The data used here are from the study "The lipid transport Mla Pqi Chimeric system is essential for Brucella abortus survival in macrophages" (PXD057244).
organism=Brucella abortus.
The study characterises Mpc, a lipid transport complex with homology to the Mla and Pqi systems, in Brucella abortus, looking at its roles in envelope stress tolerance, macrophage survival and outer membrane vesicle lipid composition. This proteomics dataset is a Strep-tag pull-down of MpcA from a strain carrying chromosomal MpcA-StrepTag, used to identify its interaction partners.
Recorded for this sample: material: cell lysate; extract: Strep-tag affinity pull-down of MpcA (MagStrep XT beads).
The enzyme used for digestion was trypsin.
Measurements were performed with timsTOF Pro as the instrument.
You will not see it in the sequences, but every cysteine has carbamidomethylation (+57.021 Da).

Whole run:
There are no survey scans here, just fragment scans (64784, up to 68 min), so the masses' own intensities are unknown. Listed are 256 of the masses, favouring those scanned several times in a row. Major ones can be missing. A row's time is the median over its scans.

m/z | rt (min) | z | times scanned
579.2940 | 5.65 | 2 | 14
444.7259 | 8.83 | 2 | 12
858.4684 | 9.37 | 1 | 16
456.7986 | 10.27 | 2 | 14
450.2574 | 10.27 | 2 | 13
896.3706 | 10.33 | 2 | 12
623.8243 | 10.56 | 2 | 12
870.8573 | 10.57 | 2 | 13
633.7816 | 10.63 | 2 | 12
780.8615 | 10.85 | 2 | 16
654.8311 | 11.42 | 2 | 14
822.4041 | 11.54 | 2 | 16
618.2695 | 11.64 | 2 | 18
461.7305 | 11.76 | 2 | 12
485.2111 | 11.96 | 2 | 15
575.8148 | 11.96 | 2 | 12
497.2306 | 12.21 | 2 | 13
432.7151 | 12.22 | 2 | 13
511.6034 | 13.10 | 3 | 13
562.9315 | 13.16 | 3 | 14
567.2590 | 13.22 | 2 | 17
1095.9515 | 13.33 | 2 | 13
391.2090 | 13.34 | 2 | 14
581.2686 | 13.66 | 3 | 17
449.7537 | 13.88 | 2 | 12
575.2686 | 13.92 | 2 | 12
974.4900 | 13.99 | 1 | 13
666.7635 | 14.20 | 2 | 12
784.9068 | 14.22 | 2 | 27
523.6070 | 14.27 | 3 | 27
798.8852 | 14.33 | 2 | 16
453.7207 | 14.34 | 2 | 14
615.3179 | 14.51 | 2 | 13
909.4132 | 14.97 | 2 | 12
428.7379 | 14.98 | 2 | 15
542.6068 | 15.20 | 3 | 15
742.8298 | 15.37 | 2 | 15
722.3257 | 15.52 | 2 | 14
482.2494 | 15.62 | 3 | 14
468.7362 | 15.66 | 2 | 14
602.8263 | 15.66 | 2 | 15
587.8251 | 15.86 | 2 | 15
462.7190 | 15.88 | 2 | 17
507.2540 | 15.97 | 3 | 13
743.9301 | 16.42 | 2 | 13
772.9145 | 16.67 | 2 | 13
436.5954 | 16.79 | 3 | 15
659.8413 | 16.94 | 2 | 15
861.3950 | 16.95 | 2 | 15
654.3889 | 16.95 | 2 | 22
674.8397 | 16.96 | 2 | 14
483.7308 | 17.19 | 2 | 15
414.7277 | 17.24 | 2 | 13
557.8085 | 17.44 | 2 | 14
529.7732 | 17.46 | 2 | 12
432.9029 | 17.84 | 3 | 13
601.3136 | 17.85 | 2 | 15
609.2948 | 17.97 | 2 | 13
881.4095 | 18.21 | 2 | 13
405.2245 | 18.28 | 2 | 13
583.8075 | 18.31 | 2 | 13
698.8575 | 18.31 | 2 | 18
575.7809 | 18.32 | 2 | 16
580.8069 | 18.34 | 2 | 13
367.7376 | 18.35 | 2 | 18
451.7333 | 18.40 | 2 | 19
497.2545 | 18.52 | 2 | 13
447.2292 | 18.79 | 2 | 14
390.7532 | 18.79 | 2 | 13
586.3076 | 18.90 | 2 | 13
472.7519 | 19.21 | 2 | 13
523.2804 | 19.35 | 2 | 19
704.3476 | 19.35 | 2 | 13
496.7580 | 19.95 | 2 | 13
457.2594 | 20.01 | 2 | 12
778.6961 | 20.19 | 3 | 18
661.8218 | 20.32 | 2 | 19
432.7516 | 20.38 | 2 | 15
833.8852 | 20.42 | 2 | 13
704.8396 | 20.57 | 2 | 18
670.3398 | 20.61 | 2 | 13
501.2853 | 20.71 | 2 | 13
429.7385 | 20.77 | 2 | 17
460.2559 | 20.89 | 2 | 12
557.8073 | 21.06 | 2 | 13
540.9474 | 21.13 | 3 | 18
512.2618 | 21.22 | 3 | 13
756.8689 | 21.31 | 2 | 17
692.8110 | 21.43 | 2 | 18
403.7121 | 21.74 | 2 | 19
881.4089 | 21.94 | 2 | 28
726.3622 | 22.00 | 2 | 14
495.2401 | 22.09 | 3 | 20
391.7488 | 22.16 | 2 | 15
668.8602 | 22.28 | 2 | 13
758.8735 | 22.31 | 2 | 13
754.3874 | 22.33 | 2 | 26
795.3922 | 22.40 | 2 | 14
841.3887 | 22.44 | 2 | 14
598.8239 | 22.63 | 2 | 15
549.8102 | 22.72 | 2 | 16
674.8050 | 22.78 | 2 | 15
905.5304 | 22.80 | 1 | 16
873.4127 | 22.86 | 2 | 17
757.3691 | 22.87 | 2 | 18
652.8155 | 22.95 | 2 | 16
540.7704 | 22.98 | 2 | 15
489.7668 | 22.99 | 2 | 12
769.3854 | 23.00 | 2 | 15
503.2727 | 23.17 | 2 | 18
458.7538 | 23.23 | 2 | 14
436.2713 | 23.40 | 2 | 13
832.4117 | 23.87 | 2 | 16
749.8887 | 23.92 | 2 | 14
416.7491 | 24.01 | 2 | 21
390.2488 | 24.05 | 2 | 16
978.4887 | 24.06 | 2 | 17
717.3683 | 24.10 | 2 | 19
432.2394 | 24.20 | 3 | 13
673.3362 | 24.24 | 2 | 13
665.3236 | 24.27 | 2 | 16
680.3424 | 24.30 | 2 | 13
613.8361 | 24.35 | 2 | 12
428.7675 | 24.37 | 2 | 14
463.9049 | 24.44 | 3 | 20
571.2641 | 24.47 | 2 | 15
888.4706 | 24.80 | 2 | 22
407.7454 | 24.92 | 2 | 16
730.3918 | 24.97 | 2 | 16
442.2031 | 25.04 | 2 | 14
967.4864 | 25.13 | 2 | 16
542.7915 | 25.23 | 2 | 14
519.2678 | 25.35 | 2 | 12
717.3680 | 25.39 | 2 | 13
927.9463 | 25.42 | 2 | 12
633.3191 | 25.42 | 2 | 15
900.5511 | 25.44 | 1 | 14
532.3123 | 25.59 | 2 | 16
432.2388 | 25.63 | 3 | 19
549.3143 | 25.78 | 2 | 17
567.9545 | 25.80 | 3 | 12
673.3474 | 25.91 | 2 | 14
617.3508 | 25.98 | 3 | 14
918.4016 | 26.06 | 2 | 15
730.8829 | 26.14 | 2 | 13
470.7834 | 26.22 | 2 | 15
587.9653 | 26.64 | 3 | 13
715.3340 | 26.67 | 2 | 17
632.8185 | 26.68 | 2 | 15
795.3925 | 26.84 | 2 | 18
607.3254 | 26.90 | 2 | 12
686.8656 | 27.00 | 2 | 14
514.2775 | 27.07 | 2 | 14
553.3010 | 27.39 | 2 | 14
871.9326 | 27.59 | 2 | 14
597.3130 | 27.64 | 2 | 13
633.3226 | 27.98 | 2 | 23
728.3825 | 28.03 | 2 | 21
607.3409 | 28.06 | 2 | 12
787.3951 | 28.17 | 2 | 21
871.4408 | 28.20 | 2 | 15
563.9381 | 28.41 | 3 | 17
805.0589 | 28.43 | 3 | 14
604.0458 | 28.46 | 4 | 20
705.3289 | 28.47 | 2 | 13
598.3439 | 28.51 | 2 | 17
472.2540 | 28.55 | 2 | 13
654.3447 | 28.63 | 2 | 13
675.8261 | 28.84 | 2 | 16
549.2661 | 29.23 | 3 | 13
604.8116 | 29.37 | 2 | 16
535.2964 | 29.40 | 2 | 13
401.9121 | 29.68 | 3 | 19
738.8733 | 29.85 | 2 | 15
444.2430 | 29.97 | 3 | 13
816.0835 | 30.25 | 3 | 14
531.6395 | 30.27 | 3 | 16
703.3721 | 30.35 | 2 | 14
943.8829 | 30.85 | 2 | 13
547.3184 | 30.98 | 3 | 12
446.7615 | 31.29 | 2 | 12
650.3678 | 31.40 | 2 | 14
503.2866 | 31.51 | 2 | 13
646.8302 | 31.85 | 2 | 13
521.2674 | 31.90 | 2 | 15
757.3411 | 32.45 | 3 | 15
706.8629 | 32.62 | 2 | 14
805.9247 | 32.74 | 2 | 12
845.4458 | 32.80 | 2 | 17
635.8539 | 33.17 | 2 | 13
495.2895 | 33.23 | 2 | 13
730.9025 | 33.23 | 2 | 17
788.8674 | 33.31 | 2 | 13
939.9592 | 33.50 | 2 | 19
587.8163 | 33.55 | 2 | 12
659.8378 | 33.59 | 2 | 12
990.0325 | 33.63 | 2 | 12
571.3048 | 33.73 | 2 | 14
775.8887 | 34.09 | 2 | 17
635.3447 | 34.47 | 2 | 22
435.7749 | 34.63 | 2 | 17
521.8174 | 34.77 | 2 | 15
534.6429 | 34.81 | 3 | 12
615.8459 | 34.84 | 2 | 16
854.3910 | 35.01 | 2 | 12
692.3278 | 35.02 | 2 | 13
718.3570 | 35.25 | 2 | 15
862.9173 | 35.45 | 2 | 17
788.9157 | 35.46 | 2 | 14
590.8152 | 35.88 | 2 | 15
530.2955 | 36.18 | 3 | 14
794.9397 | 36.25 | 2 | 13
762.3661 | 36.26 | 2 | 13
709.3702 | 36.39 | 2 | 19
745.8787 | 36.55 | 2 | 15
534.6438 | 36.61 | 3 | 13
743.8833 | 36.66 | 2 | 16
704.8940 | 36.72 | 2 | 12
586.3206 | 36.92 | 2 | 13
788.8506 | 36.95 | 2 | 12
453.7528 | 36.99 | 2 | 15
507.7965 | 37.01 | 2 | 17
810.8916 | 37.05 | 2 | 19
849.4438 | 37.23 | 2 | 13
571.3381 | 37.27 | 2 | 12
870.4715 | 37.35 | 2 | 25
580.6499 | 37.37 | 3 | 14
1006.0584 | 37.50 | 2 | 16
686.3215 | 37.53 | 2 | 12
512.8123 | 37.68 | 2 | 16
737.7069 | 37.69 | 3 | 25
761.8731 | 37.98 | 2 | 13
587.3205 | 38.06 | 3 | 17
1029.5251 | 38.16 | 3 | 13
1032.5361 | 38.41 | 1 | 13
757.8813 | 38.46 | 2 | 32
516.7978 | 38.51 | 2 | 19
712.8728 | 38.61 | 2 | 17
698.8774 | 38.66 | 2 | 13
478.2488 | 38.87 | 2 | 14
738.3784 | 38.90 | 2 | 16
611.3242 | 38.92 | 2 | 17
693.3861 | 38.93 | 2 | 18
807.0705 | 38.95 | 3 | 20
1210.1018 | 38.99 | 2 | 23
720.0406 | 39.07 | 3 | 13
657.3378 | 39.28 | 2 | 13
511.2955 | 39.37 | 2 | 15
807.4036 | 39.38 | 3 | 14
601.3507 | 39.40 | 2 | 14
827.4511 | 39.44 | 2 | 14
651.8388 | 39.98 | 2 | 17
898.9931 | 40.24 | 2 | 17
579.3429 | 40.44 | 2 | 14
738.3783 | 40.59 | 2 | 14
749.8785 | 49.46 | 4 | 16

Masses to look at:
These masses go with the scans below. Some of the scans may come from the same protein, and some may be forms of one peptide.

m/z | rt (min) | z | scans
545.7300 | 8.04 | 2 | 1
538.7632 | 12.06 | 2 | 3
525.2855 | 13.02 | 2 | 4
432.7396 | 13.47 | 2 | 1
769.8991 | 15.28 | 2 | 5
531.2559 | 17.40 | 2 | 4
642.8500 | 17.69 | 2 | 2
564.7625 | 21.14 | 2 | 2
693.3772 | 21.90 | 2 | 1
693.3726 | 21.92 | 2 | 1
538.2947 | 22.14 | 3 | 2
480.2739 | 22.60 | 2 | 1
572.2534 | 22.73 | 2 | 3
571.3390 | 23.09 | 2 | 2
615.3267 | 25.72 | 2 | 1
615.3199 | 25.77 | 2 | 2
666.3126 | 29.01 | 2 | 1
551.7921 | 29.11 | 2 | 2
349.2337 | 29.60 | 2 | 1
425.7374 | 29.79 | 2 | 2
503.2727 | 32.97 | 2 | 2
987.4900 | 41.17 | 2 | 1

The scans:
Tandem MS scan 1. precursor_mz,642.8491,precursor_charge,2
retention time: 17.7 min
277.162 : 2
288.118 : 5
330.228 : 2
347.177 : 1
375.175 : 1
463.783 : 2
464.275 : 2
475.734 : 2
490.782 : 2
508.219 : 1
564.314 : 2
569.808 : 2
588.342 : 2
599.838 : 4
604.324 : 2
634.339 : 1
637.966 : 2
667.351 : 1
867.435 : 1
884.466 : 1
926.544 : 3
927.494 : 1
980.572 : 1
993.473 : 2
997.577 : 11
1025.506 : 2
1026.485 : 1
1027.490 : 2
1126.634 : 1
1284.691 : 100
Top candidate: SAEAPGRLENLK, probability 90%
Source protein: DNA 3'-5' helicase (BruAb1_1408, Q57C96)
Fragment matches: 926.544 is y8 | 463.783 is y8^2 | 997.577 is y9 +A | 1126.634 is y10 +E | 288.118 is b3 +SAE | 1025.506 is b10 | 490.782 is y9-NH3^2 | 634.339 is prec-NH3^2 | 1284.691 is prec

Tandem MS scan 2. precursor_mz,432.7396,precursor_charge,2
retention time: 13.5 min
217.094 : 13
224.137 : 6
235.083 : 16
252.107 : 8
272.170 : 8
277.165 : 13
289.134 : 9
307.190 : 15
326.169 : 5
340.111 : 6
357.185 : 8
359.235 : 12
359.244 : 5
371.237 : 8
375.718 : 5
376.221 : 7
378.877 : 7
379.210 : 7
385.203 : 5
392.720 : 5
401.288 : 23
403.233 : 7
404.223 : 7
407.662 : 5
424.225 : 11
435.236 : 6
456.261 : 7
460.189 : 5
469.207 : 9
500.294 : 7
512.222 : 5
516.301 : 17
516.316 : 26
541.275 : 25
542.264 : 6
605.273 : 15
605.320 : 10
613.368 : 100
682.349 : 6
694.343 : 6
Top candidate: NHPDILR, probability 95%
Source protein: DNA 3'-5' helicase (BruAb1_1408, Q57C96)
Fragment matches: 401.288 is y3 +ILR | 516.316 is y4 +D | 613.368 is y5 +P | 307.190 is y5^2 | 375.718 is y6^2 +H | 252.107 is b2 +NH | 235.083 is b2-NH3 | 424.225 is prec-NH3^2

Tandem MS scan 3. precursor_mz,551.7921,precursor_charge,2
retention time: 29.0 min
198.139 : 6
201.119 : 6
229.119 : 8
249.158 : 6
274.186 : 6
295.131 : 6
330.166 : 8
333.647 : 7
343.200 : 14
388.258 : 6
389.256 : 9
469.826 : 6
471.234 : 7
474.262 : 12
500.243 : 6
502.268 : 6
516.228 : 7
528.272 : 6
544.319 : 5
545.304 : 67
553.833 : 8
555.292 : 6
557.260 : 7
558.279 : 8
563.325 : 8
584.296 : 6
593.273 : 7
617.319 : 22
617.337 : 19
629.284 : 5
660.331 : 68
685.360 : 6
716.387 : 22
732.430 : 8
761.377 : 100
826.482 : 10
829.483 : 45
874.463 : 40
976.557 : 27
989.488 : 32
Top candidate: LDITDAAEVR, probability 99%
Source protein: 2,3-dihydro-2,3-dihydroxybenzoate dehydrogenase (entA, F8WJT0)
Fragment matches: 274.186 is y2 +VR | 474.262 is y4 +AE | 545.304 is y5 +A | 660.331 is y6 +D | 761.377 is y7 +T | 874.463 is y8 +I | 989.488 is y9 +D | 229.119 is b2 +LD | 558.279 is b5 +ITD | 528.272 is y5-NH3 | 330.166 is internal-DIT

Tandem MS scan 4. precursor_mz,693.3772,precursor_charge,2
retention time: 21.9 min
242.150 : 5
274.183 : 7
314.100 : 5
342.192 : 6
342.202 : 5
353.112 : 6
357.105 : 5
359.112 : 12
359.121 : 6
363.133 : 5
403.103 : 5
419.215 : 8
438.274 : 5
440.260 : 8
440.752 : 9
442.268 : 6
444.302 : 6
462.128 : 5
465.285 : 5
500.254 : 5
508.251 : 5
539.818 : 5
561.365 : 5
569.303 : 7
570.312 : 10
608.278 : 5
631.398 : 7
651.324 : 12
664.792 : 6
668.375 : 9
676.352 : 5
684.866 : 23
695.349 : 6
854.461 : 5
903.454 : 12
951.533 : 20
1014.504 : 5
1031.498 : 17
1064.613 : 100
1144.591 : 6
Top candidate: QLIQAEGLDDKR, probability 90%
Source protein: DNA 3'-5' helicase (BruAb1_1408, Q57C96)
Fragment matches: 903.454 is y8 | 1031.498 is y9 +Q | 1144.591 is y10 +I | 242.150 is b2 +QL | 1014.504 is y9-NH3 | 465.285 is b4-H2O | 684.866 is prec-NH3^2

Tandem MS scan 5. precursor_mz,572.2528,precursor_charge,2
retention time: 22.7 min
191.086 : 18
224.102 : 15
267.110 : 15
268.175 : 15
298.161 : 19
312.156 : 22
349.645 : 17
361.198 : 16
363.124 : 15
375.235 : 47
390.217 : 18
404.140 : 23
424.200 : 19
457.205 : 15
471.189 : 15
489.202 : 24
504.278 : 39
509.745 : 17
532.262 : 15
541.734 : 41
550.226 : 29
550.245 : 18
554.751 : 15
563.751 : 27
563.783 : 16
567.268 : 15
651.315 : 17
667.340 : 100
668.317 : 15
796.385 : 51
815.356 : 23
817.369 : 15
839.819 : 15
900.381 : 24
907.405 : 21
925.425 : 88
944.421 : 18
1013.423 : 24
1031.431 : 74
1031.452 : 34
Top candidate: SMEEYESLR, probability 99%
Source protein: DNA 3'-5' helicase (BruAb1_1408, Q57C96)
Fragment matches: 375.235 is y3 +SLR | 504.278 is y4 +E | 667.340 is y5 +Y | 796.385 is y6 +E | 925.425 is y7 +E | 191.086 is a2

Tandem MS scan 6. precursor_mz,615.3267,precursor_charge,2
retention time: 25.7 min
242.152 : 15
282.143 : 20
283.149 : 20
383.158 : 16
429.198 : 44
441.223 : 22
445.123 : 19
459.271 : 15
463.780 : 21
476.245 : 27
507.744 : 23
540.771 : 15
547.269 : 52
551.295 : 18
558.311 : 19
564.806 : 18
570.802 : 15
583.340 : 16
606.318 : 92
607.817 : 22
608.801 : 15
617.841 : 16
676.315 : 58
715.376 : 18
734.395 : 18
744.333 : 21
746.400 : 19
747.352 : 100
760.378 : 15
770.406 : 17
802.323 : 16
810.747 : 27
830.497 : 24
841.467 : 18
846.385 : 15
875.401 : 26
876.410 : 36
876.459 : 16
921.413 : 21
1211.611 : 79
Compared with scan 4, this peptide measures about 156.10 Da lighter. Shared peaks include scan 4's b2. Shifted by that mass: scan 4's y8 to 747.352 (y7 here), y9 to 875.401 (y8 here).
Top candidate: QLIQAEGLDDK, probability 99%
Source protein: DNA 3'-5' helicase (BruAb1_1408, Q57C96)
Fragment matches: 547.269 is y5 | 676.315 is y6 +E | 747.352 is y7 +A | 875.401 is y8 +Q | 551.295 is y10^2 +LI | 242.152 is b2 +QL | 429.198 is y8-H2O^2 | 606.318 is prec-H2O^2

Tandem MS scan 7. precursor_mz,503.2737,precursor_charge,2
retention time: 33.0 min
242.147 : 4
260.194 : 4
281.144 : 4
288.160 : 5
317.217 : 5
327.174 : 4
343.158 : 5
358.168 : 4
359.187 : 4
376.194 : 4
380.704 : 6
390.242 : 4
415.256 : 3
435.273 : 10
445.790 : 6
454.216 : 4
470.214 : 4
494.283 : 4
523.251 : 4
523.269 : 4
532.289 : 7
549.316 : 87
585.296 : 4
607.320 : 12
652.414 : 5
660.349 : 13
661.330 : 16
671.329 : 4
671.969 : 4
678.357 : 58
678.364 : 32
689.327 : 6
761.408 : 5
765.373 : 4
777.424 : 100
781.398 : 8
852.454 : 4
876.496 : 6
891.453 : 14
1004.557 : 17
Top candidate: EVVENFLR, probability 99%
Source protein: DNA 3'-5' helicase (BruAb1_1408, Q57C96)
Fragment matches: 435.273 is y3 +FLR | 549.316 is y4 +N | 678.357 is y5 +E | 777.424 is y6 +V | 876.496 is y7 +V | 532.289 is y4-NH3 | 660.349 is y5-H2O | 661.330 is y5-NH3 | 380.704 is y6-NH3^2

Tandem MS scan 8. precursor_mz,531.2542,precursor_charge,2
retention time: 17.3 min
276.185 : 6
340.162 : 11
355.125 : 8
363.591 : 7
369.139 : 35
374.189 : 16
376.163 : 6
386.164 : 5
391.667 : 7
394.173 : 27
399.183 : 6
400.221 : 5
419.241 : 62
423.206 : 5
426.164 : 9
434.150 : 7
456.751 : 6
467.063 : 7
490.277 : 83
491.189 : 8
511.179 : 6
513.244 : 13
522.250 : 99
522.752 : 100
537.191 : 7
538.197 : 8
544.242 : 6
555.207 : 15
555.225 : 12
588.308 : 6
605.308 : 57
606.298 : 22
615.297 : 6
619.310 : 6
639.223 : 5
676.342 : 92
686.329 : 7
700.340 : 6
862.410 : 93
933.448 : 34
Top candidate: QAGEADAPFR, probability 99%
Source protein: 2,3-dihydro-2,3-dihydroxybenzoate dehydrogenase (entA, F8WJT0)
Fragment matches: 419.241 is y3 +PFR | 490.277 is y4 +A | 605.308 is y5 +D | 676.342 is y6 +A | 862.410 is y8 +GE | 933.448 is y9 +A | 386.164 is b4 | 369.139 is b4-NH3 | 555.207 is b6-NH3 | 522.250 is prec-H2O^2 | 522.752 is prec-H2O^2+i

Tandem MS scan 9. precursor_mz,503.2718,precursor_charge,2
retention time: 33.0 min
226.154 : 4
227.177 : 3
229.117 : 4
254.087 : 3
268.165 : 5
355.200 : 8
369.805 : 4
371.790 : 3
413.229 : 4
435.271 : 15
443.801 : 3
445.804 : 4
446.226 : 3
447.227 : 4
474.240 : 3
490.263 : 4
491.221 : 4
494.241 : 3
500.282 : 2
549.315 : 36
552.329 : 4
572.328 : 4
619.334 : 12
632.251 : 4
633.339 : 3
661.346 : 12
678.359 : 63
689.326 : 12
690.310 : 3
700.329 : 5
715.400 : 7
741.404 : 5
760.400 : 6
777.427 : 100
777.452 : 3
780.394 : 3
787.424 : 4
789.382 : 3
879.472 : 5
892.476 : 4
The same precursor as scan 7 and at about the same time. Recurring here: scan 7's y3, y4, y5 and y6.
Top candidate: EVVENFLR, probability 99%
Source protein: DNA 3'-5' helicase (BruAb1_1408, Q57C96)
Fragment matches: 435.271 is y3 +FLR | 549.315 is y4 +N | 678.359 is y5 +E | 777.427 is y6 +V | 229.117 is b2 +EV | 760.400 is y6-NH3 | 700.329 is b6-H2O

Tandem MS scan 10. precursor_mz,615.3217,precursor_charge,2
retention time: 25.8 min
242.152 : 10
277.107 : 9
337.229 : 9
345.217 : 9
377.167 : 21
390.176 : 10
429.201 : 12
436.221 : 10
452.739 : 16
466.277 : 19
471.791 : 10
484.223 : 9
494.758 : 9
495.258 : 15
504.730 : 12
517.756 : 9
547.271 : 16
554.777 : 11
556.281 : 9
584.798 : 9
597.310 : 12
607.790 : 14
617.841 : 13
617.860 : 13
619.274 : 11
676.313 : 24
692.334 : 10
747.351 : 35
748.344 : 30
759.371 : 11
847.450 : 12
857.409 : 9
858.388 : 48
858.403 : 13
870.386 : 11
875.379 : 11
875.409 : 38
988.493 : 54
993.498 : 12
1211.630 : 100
The same precursor as scan 6 and at about the same time. Recurring here: that scan's b2, y5, y6, y7 and y8.
Top candidate: QLIQAEGLDDK, probability 99%
Source protein: DNA 3'-5' helicase (BruAb1_1408, Q57C96)
Fragment matches: 377.167 is y3 +DDK | 547.271 is y5 +GL | 676.313 is y6 +E | 747.351 is y7 +A | 875.409 is y8 +Q | 988.493 is y9 +I | 242.152 is b2 +QL | 858.388 is y8-NH3 | 429.201 is y8-H2O^2

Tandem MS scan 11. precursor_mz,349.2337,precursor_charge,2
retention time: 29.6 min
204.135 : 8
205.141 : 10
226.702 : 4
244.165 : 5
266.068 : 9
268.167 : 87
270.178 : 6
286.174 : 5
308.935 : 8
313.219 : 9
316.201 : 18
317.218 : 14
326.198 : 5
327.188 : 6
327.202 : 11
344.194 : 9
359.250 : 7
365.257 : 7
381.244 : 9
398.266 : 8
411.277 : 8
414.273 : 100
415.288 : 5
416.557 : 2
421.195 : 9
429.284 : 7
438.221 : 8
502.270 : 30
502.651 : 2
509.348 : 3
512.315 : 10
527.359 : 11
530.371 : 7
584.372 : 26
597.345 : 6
Top candidate: LGIPLGK, probability 90%
Source protein: 2,3-dihydro-2,3-dihydroxybenzoate dehydrogenase (entA, F8WJT0)
Fragment matches: 204.135 is y2 +GK | 317.218 is y3 +L | 414.273 is y4 +P | 527.359 is y5 +I | 584.372 is y6 +G | 381.244 is b4 | 268.167 is internal-GIP

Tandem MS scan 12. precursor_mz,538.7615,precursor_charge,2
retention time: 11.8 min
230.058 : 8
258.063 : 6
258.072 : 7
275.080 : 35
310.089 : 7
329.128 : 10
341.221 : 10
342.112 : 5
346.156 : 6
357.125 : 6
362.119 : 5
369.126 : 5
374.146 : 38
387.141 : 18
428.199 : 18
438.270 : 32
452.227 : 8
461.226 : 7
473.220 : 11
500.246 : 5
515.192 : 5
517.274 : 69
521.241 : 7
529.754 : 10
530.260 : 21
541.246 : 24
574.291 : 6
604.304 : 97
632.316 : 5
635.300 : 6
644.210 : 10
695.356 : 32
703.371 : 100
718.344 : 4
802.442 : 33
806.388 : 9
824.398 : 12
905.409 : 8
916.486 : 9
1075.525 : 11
Top candidate: CNVVSPGSTR, probability 99%
Source protein: 2,3-dihydro-2,3-dihydroxybenzoate dehydrogenase (entA, F8WJT0)
Fragment matches: 517.274 is y5 | 604.304 is y6 +S | 703.371 is y7 +V | 802.442 is y8 +V | 916.486 is y9 +N | 275.080 is b2 +CN | 374.146 is b3 +V | 473.220 is b4 +V | 500.246 is y5-NH3 | 357.125 is b3-NH3 | 346.156 is a3 | 529.754 is prec-H2O^2

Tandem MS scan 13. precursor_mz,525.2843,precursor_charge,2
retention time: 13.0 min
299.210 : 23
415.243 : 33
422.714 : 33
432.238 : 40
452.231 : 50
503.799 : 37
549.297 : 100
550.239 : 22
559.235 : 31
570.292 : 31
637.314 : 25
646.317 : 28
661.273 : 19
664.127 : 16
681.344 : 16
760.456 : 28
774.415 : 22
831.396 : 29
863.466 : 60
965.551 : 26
Top candidate: SVADKPSAFK, probability 90%
Source protein: DNA 3'-5' helicase (BruAb1_1408, Q57C96)
Fragment matches: 549.297 is y5 | 863.466 is y8 +ADK | 432.238 is y8^2 | 452.231 is b9^2 | 774.415 is y7-H2O

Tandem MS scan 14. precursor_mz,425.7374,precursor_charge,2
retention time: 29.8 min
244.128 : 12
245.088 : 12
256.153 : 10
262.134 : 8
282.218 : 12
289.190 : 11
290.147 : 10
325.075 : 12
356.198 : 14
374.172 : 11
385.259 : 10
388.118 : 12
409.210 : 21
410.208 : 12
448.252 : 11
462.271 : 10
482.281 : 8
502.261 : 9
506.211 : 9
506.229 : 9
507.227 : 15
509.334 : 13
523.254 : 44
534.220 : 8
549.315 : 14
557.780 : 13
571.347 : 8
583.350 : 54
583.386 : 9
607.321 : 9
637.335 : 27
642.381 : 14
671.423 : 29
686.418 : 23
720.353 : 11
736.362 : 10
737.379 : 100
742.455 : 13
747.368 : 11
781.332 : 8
Top candidate: LTINFDK, probability 80%
Source protein: DNA 3'-5' helicase (BruAb1_1408, Q57C96), if the peptide is right
Fragment matches: 409.210 is y3 +FDK | 523.254 is y4 +N | 262.134 is y4^2 | 737.379 is y6 +TI | 244.128 is y2-H2O | 506.229 is y4-NH3 | 720.353 is y6-NH3

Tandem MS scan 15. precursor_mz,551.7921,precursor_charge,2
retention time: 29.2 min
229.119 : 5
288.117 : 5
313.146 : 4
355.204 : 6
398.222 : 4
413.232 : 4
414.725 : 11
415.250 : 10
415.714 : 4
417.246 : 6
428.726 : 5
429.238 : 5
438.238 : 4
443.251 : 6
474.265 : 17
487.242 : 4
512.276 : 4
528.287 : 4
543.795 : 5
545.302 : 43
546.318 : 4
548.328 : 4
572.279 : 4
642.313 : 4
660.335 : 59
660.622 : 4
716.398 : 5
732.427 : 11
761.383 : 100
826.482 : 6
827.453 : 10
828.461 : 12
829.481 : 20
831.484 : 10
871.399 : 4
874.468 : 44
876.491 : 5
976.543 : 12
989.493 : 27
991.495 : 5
Same precursor as scan 3 and at about the same time. Shared peaks include scan 3's b2, y4, y5, y6, y7, y8 and y9.
Top candidate: LDITDAAEVR, probability 99%
Source protein: 2,3-dihydro-2,3-dihydroxybenzoate dehydrogenase (entA, F8WJT0)
Fragment matches: 474.265 is y4 | 545.302 is y5 +A | 660.335 is y6 +D | 761.383 is y7 +T | 874.468 is y8 +I | 989.493 is y9 +D | 229.119 is b2 +LD | 443.251 is b4 +IT

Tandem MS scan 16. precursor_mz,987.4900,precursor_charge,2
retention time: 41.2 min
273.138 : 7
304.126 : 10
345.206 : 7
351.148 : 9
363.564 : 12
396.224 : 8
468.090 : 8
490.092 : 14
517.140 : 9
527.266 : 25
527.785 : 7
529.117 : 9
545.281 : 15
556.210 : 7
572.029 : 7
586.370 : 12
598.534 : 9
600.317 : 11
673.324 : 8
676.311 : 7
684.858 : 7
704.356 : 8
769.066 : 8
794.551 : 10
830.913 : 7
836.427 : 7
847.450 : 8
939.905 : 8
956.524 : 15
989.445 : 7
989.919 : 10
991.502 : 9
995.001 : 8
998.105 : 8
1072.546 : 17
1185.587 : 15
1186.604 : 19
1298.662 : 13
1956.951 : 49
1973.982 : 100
Top candidate: TAMLGAMLNDPSGEAQLVR, probability 90%
Source protein: 2,3-dihydro-2,3-dihydroxybenzoate dehydrogenase (entA, F8WJT0)
Fragment matches: 586.370 is y5 | 956.524 is y9 | 1185.587 is y11 +ND | 1298.662 is y12 +L | 545.281 is b6 | 676.311 is b7 +M | 527.266 is b6-H2O | 1973.982 is prec

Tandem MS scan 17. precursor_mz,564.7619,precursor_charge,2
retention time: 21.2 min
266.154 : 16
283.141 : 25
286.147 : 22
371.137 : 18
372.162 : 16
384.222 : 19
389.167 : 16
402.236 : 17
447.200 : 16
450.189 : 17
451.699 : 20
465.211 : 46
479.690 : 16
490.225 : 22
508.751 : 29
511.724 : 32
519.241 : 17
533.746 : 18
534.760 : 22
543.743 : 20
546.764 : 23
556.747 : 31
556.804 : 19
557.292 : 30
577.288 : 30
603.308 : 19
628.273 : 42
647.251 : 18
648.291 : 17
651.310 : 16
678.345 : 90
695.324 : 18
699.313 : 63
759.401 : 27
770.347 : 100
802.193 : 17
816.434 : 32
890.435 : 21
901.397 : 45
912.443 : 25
Top candidate: LNMAAYCASK, probability 99%
Source protein: 2,3-dihydro-2,3-dihydroxybenzoate dehydrogenase (entA, F8WJT0)
Fragment matches: 465.211 is y4 | 628.273 is y5 +Y | 699.313 is y6 +A | 770.347 is y7 +A | 447.200 is y4-H2O

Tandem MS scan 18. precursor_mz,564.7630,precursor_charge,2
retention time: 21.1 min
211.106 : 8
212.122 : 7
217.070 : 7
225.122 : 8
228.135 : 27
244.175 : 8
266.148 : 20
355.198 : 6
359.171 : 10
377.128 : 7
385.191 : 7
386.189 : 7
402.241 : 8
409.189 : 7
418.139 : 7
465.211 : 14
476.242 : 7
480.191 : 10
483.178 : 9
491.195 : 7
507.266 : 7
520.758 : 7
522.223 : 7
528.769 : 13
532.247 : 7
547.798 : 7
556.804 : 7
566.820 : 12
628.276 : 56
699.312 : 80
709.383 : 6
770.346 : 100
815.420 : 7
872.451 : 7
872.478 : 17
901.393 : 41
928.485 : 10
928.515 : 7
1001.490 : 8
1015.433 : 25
The same precursor as scan 17 and at about the same time. Shared peaks include that scan's y4, y5, y6 and y7.
Top candidate: LNMAAYCASK, probability 99%
Source protein: 2,3-dihydro-2,3-dihydroxybenzoate dehydrogenase (entA, F8WJT0)
Fragment matches: 465.211 is y4 | 628.276 is y5 +Y | 699.312 is y6 +A | 770.346 is y7 +A | 901.393 is y8 +M | 1015.433 is y9 +N | 228.135 is b2 +LN | 359.171 is b3 +M | 211.106 is b2-NH3

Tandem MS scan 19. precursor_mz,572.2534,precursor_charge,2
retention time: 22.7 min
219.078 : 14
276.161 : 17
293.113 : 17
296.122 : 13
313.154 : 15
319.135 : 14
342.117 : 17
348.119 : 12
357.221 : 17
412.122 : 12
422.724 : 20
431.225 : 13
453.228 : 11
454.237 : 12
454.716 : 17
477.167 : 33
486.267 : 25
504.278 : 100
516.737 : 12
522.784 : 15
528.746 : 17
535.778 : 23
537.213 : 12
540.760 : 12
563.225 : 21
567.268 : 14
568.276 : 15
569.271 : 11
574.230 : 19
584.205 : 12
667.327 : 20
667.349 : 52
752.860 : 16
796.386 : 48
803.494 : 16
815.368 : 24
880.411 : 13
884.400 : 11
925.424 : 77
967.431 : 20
The same precursor as scan 5 and at about the same time. Recurring here: that scan's y4, y5, y6 and y7.
Top candidate: SMEEYESLR, probability 99%
Source protein: DNA 3'-5' helicase (BruAb1_1408, Q57C96)
Fragment matches: 504.278 is y4 | 667.349 is y5 +Y | 796.386 is y6 +E | 925.424 is y7 +E | 528.746 is y8^2 +M | 219.078 is b2 +SM | 348.119 is b3 +E | 477.167 is b4 +E | 357.221 is y3-H2O | 486.267 is y4-H2O | 293.113 is internal-EY

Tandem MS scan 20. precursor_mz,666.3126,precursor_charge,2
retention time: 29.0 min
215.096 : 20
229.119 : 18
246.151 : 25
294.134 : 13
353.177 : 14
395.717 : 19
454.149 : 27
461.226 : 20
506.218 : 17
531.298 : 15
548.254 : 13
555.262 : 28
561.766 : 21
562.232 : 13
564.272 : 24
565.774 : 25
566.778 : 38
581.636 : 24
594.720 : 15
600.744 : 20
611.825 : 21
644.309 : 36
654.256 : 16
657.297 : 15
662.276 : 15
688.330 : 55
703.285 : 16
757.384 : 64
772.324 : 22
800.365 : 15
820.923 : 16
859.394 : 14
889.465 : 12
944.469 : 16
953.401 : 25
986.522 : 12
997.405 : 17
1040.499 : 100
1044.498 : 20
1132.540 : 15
Top candidate: GFSPADIPEGDAR, probability 90%
Source protein: DNA 3'-5' helicase (BruAb1_1408, Q57C96)
Fragment matches: 644.309 is y6 | 757.384 is y7 +I | 1040.499 is y10 +PAD | 564.272 is y11^2 +S | 688.330 is b7 | 555.262 is y11-H2O^2

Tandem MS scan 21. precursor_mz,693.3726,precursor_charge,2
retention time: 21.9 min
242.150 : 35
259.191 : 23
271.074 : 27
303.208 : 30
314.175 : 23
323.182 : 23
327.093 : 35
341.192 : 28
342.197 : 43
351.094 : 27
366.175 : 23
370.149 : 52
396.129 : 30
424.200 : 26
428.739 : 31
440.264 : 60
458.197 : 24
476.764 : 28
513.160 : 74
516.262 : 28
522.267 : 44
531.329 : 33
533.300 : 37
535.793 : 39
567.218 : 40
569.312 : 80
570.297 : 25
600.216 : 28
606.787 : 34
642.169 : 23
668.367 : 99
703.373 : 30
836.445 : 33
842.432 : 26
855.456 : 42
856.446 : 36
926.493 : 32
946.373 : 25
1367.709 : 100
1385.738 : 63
Top candidate: QLIQAEGLDDKR, probability 90%
Source protein: DNA 3'-5' helicase (BruAb1_1408, Q57C96)
Fragment matches: 303.208 is y2 +KR | 703.373 is y6 | 516.262 is y9^2 +QAE | 242.150 is b2 +QL | 836.445 is b8-NH3 | 1385.738 is prec

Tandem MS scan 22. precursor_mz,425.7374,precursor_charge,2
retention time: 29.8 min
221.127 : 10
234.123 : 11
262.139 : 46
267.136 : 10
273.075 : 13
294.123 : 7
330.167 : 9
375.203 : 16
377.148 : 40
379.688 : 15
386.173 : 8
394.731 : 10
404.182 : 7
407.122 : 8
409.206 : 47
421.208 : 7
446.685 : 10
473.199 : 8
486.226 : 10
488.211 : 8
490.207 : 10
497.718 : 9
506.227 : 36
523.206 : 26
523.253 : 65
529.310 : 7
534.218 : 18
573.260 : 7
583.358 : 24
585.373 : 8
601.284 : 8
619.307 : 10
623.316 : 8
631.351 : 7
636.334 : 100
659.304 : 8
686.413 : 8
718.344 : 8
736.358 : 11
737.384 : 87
Top candidate: LTINFDK, probability 99%
Source protein: DNA 3'-5' helicase (BruAb1_1408, Q57C96)
Fragment matches: 262.139 is y2 +DK | 409.206 is y3 +F | 523.253 is y4 +N | 636.334 is y5 +I | 737.384 is y6 +T | 506.227 is y4-NH3 | 619.307 is y5-NH3 | 375.203 is internal-INF | 377.148 is internal-NFD

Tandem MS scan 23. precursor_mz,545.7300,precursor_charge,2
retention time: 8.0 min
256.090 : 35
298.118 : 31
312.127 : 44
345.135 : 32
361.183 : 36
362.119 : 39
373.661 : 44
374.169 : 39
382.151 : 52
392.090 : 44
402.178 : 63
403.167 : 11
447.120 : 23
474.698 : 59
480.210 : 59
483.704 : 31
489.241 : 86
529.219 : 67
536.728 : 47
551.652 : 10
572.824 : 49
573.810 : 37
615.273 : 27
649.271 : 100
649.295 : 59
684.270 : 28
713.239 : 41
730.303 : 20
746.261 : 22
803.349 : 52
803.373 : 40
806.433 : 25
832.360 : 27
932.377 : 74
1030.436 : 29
Top candidate: ASEGPCGAGER, probability 99%
Source protein: DNA 3'-5' helicase (BruAb1_1408, Q57C96)
Fragment matches: 361.183 is y3 +GER | 489.241 is y5 +GA | 649.271 is y6 +C | 373.661 is y7^2 +P | 803.349 is y8 +G | 402.178 is y8^2 | 932.377 is y9 +E | 345.135 is b4 | 536.728 is prec-H2O^2

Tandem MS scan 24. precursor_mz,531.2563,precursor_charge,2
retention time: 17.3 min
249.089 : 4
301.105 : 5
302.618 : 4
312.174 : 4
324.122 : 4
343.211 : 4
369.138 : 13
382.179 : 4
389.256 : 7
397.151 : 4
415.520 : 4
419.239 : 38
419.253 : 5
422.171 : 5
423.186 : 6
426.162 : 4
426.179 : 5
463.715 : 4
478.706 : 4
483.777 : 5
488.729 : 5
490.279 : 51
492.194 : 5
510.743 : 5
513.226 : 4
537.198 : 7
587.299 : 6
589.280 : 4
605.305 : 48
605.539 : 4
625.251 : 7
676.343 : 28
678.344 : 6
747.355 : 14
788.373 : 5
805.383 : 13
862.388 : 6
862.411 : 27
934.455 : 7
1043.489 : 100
The same precursor as scan 8 and at about the same time. The peaks in common include scan 8's y3, y4, y5, y6 and y8.
Top candidate: QAGEADAPFR, probability 99%
Source protein: 2,3-dihydro-2,3-dihydroxybenzoate dehydrogenase (entA, F8WJT0)
Fragment matches: 419.239 is y3 +PFR | 490.279 is y4 +A | 605.305 is y5 +D | 676.343 is y6 +A | 805.383 is y7 +E | 862.411 is y8 +G | 587.299 is y5-H2O | 369.138 is b4-NH3 | 625.251 is b7-H2O

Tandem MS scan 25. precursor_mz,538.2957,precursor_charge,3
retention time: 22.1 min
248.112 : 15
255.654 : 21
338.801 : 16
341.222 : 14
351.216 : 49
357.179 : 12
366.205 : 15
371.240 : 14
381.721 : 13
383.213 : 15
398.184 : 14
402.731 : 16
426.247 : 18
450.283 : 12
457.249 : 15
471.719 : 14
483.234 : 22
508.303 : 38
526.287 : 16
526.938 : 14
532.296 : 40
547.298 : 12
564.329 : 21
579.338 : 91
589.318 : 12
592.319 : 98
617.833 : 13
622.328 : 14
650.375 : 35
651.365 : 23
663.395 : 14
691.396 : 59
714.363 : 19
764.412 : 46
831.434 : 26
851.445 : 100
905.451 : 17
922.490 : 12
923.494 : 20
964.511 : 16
Top candidate: HGAIVNVASNAAHVPR, probability 99%
Source protein: 2,3-dihydro-2,3-dihydroxybenzoate dehydrogenase (entA, F8WJT0)
Fragment matches: 371.240 is y3 +VPR | 508.303 is y4 +H | 579.338 is y5 +A | 650.375 is y6 +A | 764.412 is y7 +N | 851.445 is y8 +S | 922.490 is y9 +A | 617.833 is y12^2 +VNV | 592.319 is b6 | 691.396 is b7 +V | 381.721 is b8^2 +A | 905.451 is y9-NH3 | 248.112 is b3-H2O | 831.434 is b9-H2O | 564.329 is a6 | 663.395 is a7 | 532.296 is prec-H2O^3 | 341.222 is internal-GAIV

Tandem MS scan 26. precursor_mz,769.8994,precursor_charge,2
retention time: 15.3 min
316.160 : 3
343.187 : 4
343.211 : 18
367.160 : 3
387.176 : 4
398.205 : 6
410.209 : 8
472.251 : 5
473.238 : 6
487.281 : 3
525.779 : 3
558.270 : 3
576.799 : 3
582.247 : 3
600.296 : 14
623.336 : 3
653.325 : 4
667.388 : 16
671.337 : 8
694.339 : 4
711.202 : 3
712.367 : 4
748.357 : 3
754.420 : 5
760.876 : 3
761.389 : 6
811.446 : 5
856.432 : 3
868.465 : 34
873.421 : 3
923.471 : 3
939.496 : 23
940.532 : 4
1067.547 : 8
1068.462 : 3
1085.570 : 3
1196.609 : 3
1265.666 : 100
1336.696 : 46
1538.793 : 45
Top candidate: TTAPTQAGGSPVQPAR, probability 99%
Source protein: DNA 3'-5' helicase (BruAb1_1408, Q57C96)
Fragment matches: 343.211 is y3 +PAR | 667.388 is y6 +PVQ | 754.420 is y7 +S | 811.446 is y8 +G | 868.465 is y9 +G | 939.496 is y10 +A | 1067.547 is y11 +Q | 1265.666 is y13 +PT | 1336.696 is y14 +A | 600.296 is b6 | 671.337 is b7 +A | 1196.609 is b13 | 525.779 is y11-NH3^2 | 653.325 is b7-H2O | 761.389 is prec-NH3^2 | 1538.793 is prec | 398.205 is internal-APTQ

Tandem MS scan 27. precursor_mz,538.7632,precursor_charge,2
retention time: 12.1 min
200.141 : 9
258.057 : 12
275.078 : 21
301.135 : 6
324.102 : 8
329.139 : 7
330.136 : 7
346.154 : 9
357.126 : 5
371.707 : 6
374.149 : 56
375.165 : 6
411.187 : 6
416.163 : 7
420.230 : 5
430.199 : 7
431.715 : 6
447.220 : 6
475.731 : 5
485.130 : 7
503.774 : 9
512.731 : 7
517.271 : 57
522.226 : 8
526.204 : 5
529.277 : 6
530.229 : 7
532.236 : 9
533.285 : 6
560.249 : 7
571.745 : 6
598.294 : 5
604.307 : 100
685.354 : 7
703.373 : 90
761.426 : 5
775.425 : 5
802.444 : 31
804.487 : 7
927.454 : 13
The same precursor as scan 12 and at about the same time. Shared peaks include that scan's b2, b3, y5, y6, y7 and y8.
Top candidate: CNVVSPGSTR, probability 90%
Source protein: 2,3-dihydro-2,3-dihydroxybenzoate dehydrogenase (entA, F8WJT0)
Fragment matches: 517.271 is y5 | 604.307 is y6 +S | 703.373 is y7 +V | 802.444 is y8 +V | 275.078 is b2 +CN | 374.149 is b3 +V | 560.249 is b5 +VS | 685.354 is y7-H2O | 258.057 is b2-NH3 | 357.126 is b3-NH3 | 346.154 is a3

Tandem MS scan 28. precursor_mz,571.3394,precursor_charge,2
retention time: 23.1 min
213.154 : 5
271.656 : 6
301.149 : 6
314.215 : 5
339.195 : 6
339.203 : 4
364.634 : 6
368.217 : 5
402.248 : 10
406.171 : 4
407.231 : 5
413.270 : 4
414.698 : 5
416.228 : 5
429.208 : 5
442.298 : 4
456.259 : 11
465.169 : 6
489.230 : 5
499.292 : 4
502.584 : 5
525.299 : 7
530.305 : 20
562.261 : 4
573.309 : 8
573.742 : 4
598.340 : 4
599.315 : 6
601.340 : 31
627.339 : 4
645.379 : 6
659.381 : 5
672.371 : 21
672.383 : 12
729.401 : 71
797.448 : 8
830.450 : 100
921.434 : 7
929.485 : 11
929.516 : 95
Top candidate: VIVTGAAQGIGR, probability 99%
Source protein: 2,3-dihydro-2,3-dihydroxybenzoate dehydrogenase (entA, F8WJT0)
Fragment matches: 402.248 is y4 | 530.305 is y5 +Q | 601.340 is y6 +A | 672.383 is y7 +A | 729.401 is y8 +G | 830.450 is y9 +T | 929.516 is y10 +V | 413.270 is b4 | 797.448 is b9 | 456.259 is y10-H2O^2 | 301.149 is internal-TGAA

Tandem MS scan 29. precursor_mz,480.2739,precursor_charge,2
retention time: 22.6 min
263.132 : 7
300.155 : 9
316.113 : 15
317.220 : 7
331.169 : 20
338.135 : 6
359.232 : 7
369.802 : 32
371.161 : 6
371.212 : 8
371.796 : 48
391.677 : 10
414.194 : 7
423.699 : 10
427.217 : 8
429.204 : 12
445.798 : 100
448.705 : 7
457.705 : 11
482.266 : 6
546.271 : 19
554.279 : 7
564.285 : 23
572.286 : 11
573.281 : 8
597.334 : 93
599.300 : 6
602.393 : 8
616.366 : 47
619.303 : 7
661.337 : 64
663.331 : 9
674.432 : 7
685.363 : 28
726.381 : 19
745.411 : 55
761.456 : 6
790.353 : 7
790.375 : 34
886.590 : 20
Top candidate: TIEGELVAK, probability 90%
Source protein: DNA 3'-5' helicase (BruAb1_1408, Q57C96)
Fragment matches: 317.220 is y3 +VAK | 616.366 is y6 +GEL | 745.411 is y7 +E
Probable co-eluting peptide: AVEPELM(ox)R (2+, m/z 480.74): 300.155 is b3 | 564.285 is y4 | 661.337 is y5 | 790.375 is y6

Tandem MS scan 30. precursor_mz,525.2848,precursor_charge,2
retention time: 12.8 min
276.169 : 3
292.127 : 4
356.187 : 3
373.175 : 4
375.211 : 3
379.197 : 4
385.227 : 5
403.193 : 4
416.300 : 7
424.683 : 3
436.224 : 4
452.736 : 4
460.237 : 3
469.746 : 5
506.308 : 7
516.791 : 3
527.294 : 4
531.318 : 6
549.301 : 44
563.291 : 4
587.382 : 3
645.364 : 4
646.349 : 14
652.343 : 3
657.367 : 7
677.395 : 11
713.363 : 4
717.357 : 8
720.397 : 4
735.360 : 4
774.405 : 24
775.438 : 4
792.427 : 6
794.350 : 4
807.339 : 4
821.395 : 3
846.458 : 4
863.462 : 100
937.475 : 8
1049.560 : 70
Top candidate: SVADKPSAFK, probability 90%
Source protein: DNA 3'-5' helicase (BruAb1_1408, Q57C96)
Fragment matches: 549.301 is y5 | 677.395 is y6 +K | 792.427 is y7 +D | 863.462 is y8 +A | 373.175 is b4 | 276.169 is y2-H2O | 774.405 is y7-H2O | 1049.560 is prec

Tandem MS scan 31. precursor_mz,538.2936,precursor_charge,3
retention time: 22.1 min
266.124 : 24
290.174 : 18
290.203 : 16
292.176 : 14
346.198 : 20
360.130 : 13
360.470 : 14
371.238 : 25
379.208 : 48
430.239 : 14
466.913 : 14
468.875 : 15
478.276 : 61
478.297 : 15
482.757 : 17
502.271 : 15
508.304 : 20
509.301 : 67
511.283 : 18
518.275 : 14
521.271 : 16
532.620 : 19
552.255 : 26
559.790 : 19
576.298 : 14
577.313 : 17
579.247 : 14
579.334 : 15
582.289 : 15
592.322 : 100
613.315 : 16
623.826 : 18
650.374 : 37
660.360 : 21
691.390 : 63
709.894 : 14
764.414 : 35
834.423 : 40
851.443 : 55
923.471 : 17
Same precursor as scan 25 and at about the same time. Shared peaks include scan 25's b6, b7, y3, y4, y5, y6, y7 and y8.
Top candidate: HGAIVNVASNAAHVPR, probability 99%
Source protein: 2,3-dihydro-2,3-dihydroxybenzoate dehydrogenase (entA, F8WJT0)
Fragment matches: 371.238 is y3 +VPR | 508.304 is y4 +H | 579.334 is y5 +A | 290.174 is y5^2 | 650.374 is y6 +A | 764.414 is y7 +N | 851.443 is y8 +S | 511.283 is y10^2 +VA | 709.894 is y14^2 | 266.124 is b3 +HGA | 379.208 is b4 +I | 478.276 is b5 +V | 592.322 is b6 +N | 691.390 is b7 +V | 346.198 is b7^2 | 834.423 is y8-NH3 | 502.271 is y10-H2O^2 | 559.790 is y11-NH3^2 | 613.315 is b13-NH3^2 | 532.620 is prec-NH3^3

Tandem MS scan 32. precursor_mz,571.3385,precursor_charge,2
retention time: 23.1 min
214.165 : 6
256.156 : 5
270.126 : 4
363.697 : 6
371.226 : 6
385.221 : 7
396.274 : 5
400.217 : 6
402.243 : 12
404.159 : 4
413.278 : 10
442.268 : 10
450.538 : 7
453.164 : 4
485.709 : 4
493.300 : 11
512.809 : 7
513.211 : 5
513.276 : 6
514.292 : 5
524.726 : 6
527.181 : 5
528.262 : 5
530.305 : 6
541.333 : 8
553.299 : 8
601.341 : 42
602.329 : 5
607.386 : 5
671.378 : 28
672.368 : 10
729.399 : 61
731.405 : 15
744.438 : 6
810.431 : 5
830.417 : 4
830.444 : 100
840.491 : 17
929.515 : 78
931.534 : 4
The same precursor as scan 28 and at about the same time. Recurring here: scan 28's b4, y4, y5, y6, y7, y8, y9 and y10.
Top candidate: VIVTGAAQGIGR, probability 99%
Source protein: 2,3-dihydro-2,3-dihydroxybenzoate dehydrogenase (entA, F8WJT0)
Fragment matches: 402.243 is y4 | 530.305 is y5 +Q | 601.341 is y6 +A | 672.368 is y7 +A | 729.399 is y8 +G | 830.444 is y9 +T | 929.515 is y10 +V | 413.278 is b4 | 541.333 is b6 +GA | 385.221 is y4-NH3 | 513.276 is y5-NH3 | 512.809 is y11-H2O^2 | 371.226 is internal-IVTG

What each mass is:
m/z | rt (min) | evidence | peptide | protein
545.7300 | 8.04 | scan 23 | ASEGPCGAGER | DNA 3'-5' helicase (Q57C96)
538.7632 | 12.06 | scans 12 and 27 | CNVVSPGSTR | entA
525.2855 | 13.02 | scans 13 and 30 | SVADKPSAFK | DNA 3'-5' helicase (Q57C96)
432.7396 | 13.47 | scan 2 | NHPDILR | DNA 3'-5' helicase (Q57C96)
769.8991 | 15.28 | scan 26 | TTAPTQAGGSPVQPAR | DNA 3'-5' helicase (Q57C96)
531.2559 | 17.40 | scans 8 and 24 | QAGEADAPFR | entA
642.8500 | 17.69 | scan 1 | SAEAPGRLENLK | DNA 3'-5' helicase (Q57C96)
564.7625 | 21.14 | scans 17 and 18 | LNMAAYCASK | entA
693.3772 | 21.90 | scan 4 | QLIQAEGLDDKR | DNA 3'-5' helicase (Q57C96)
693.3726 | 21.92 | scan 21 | QLIQAEGLDDKR | DNA 3'-5' helicase (Q57C96)
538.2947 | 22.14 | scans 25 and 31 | HGAIVNVASNAAHVPR | entA
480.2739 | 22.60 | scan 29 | TIEGELVAK | DNA 3'-5' helicase (Q57C96)
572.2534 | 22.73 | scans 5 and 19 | SMEEYESLR | DNA 3'-5' helicase (Q57C96)
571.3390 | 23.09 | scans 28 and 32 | VIVTGAAQGIGR | entA
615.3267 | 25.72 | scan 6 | QLIQAEGLDDK | DNA 3'-5' helicase (Q57C96)
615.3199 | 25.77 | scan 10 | QLIQAEGLDDK | DNA 3'-5' helicase (Q57C96)
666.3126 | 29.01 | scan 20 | GFSPADIPEGDAR | DNA 3'-5' helicase (Q57C96)
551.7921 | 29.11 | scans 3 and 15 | LDITDAAEVR | entA
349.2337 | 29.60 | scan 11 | LGIPLGK | entA
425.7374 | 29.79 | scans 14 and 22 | LTINFDK | DNA 3'-5' helicase (Q57C96)
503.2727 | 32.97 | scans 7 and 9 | EVVENFLR | DNA 3'-5' helicase (Q57C96)
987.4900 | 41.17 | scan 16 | TAMLGAMLNDPSGEAQLVR | entA

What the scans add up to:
- Scans 1, 2, 4, 5, 6, 7, 9, 10, 13, 19, 20, 21, 22, 23, 26, 29 and 30: 12 peptides of DNA 3'-5' helicase (BruAb1_1408, Q57C96). These scans cover residues 164-175, 192-204, 243-249, 285-311, 542-549, 581-592, 597-605, 797-815 and 838-844 of its 858 residues. Scan 14 may belong here too.
- Scans 3, 8, 11, 12, 15, 16, 17, 18, 24, 25, 27, 28, 31 and 32: 8 peptides of 2,3-dihydro-2,3-dihydroxybenzoate dehydrogenase (entA, F8WJT0). These scans cover residues 18-29, 48-57, 61-70, 133-158, 179-207 and 215-221 of its 258 residues.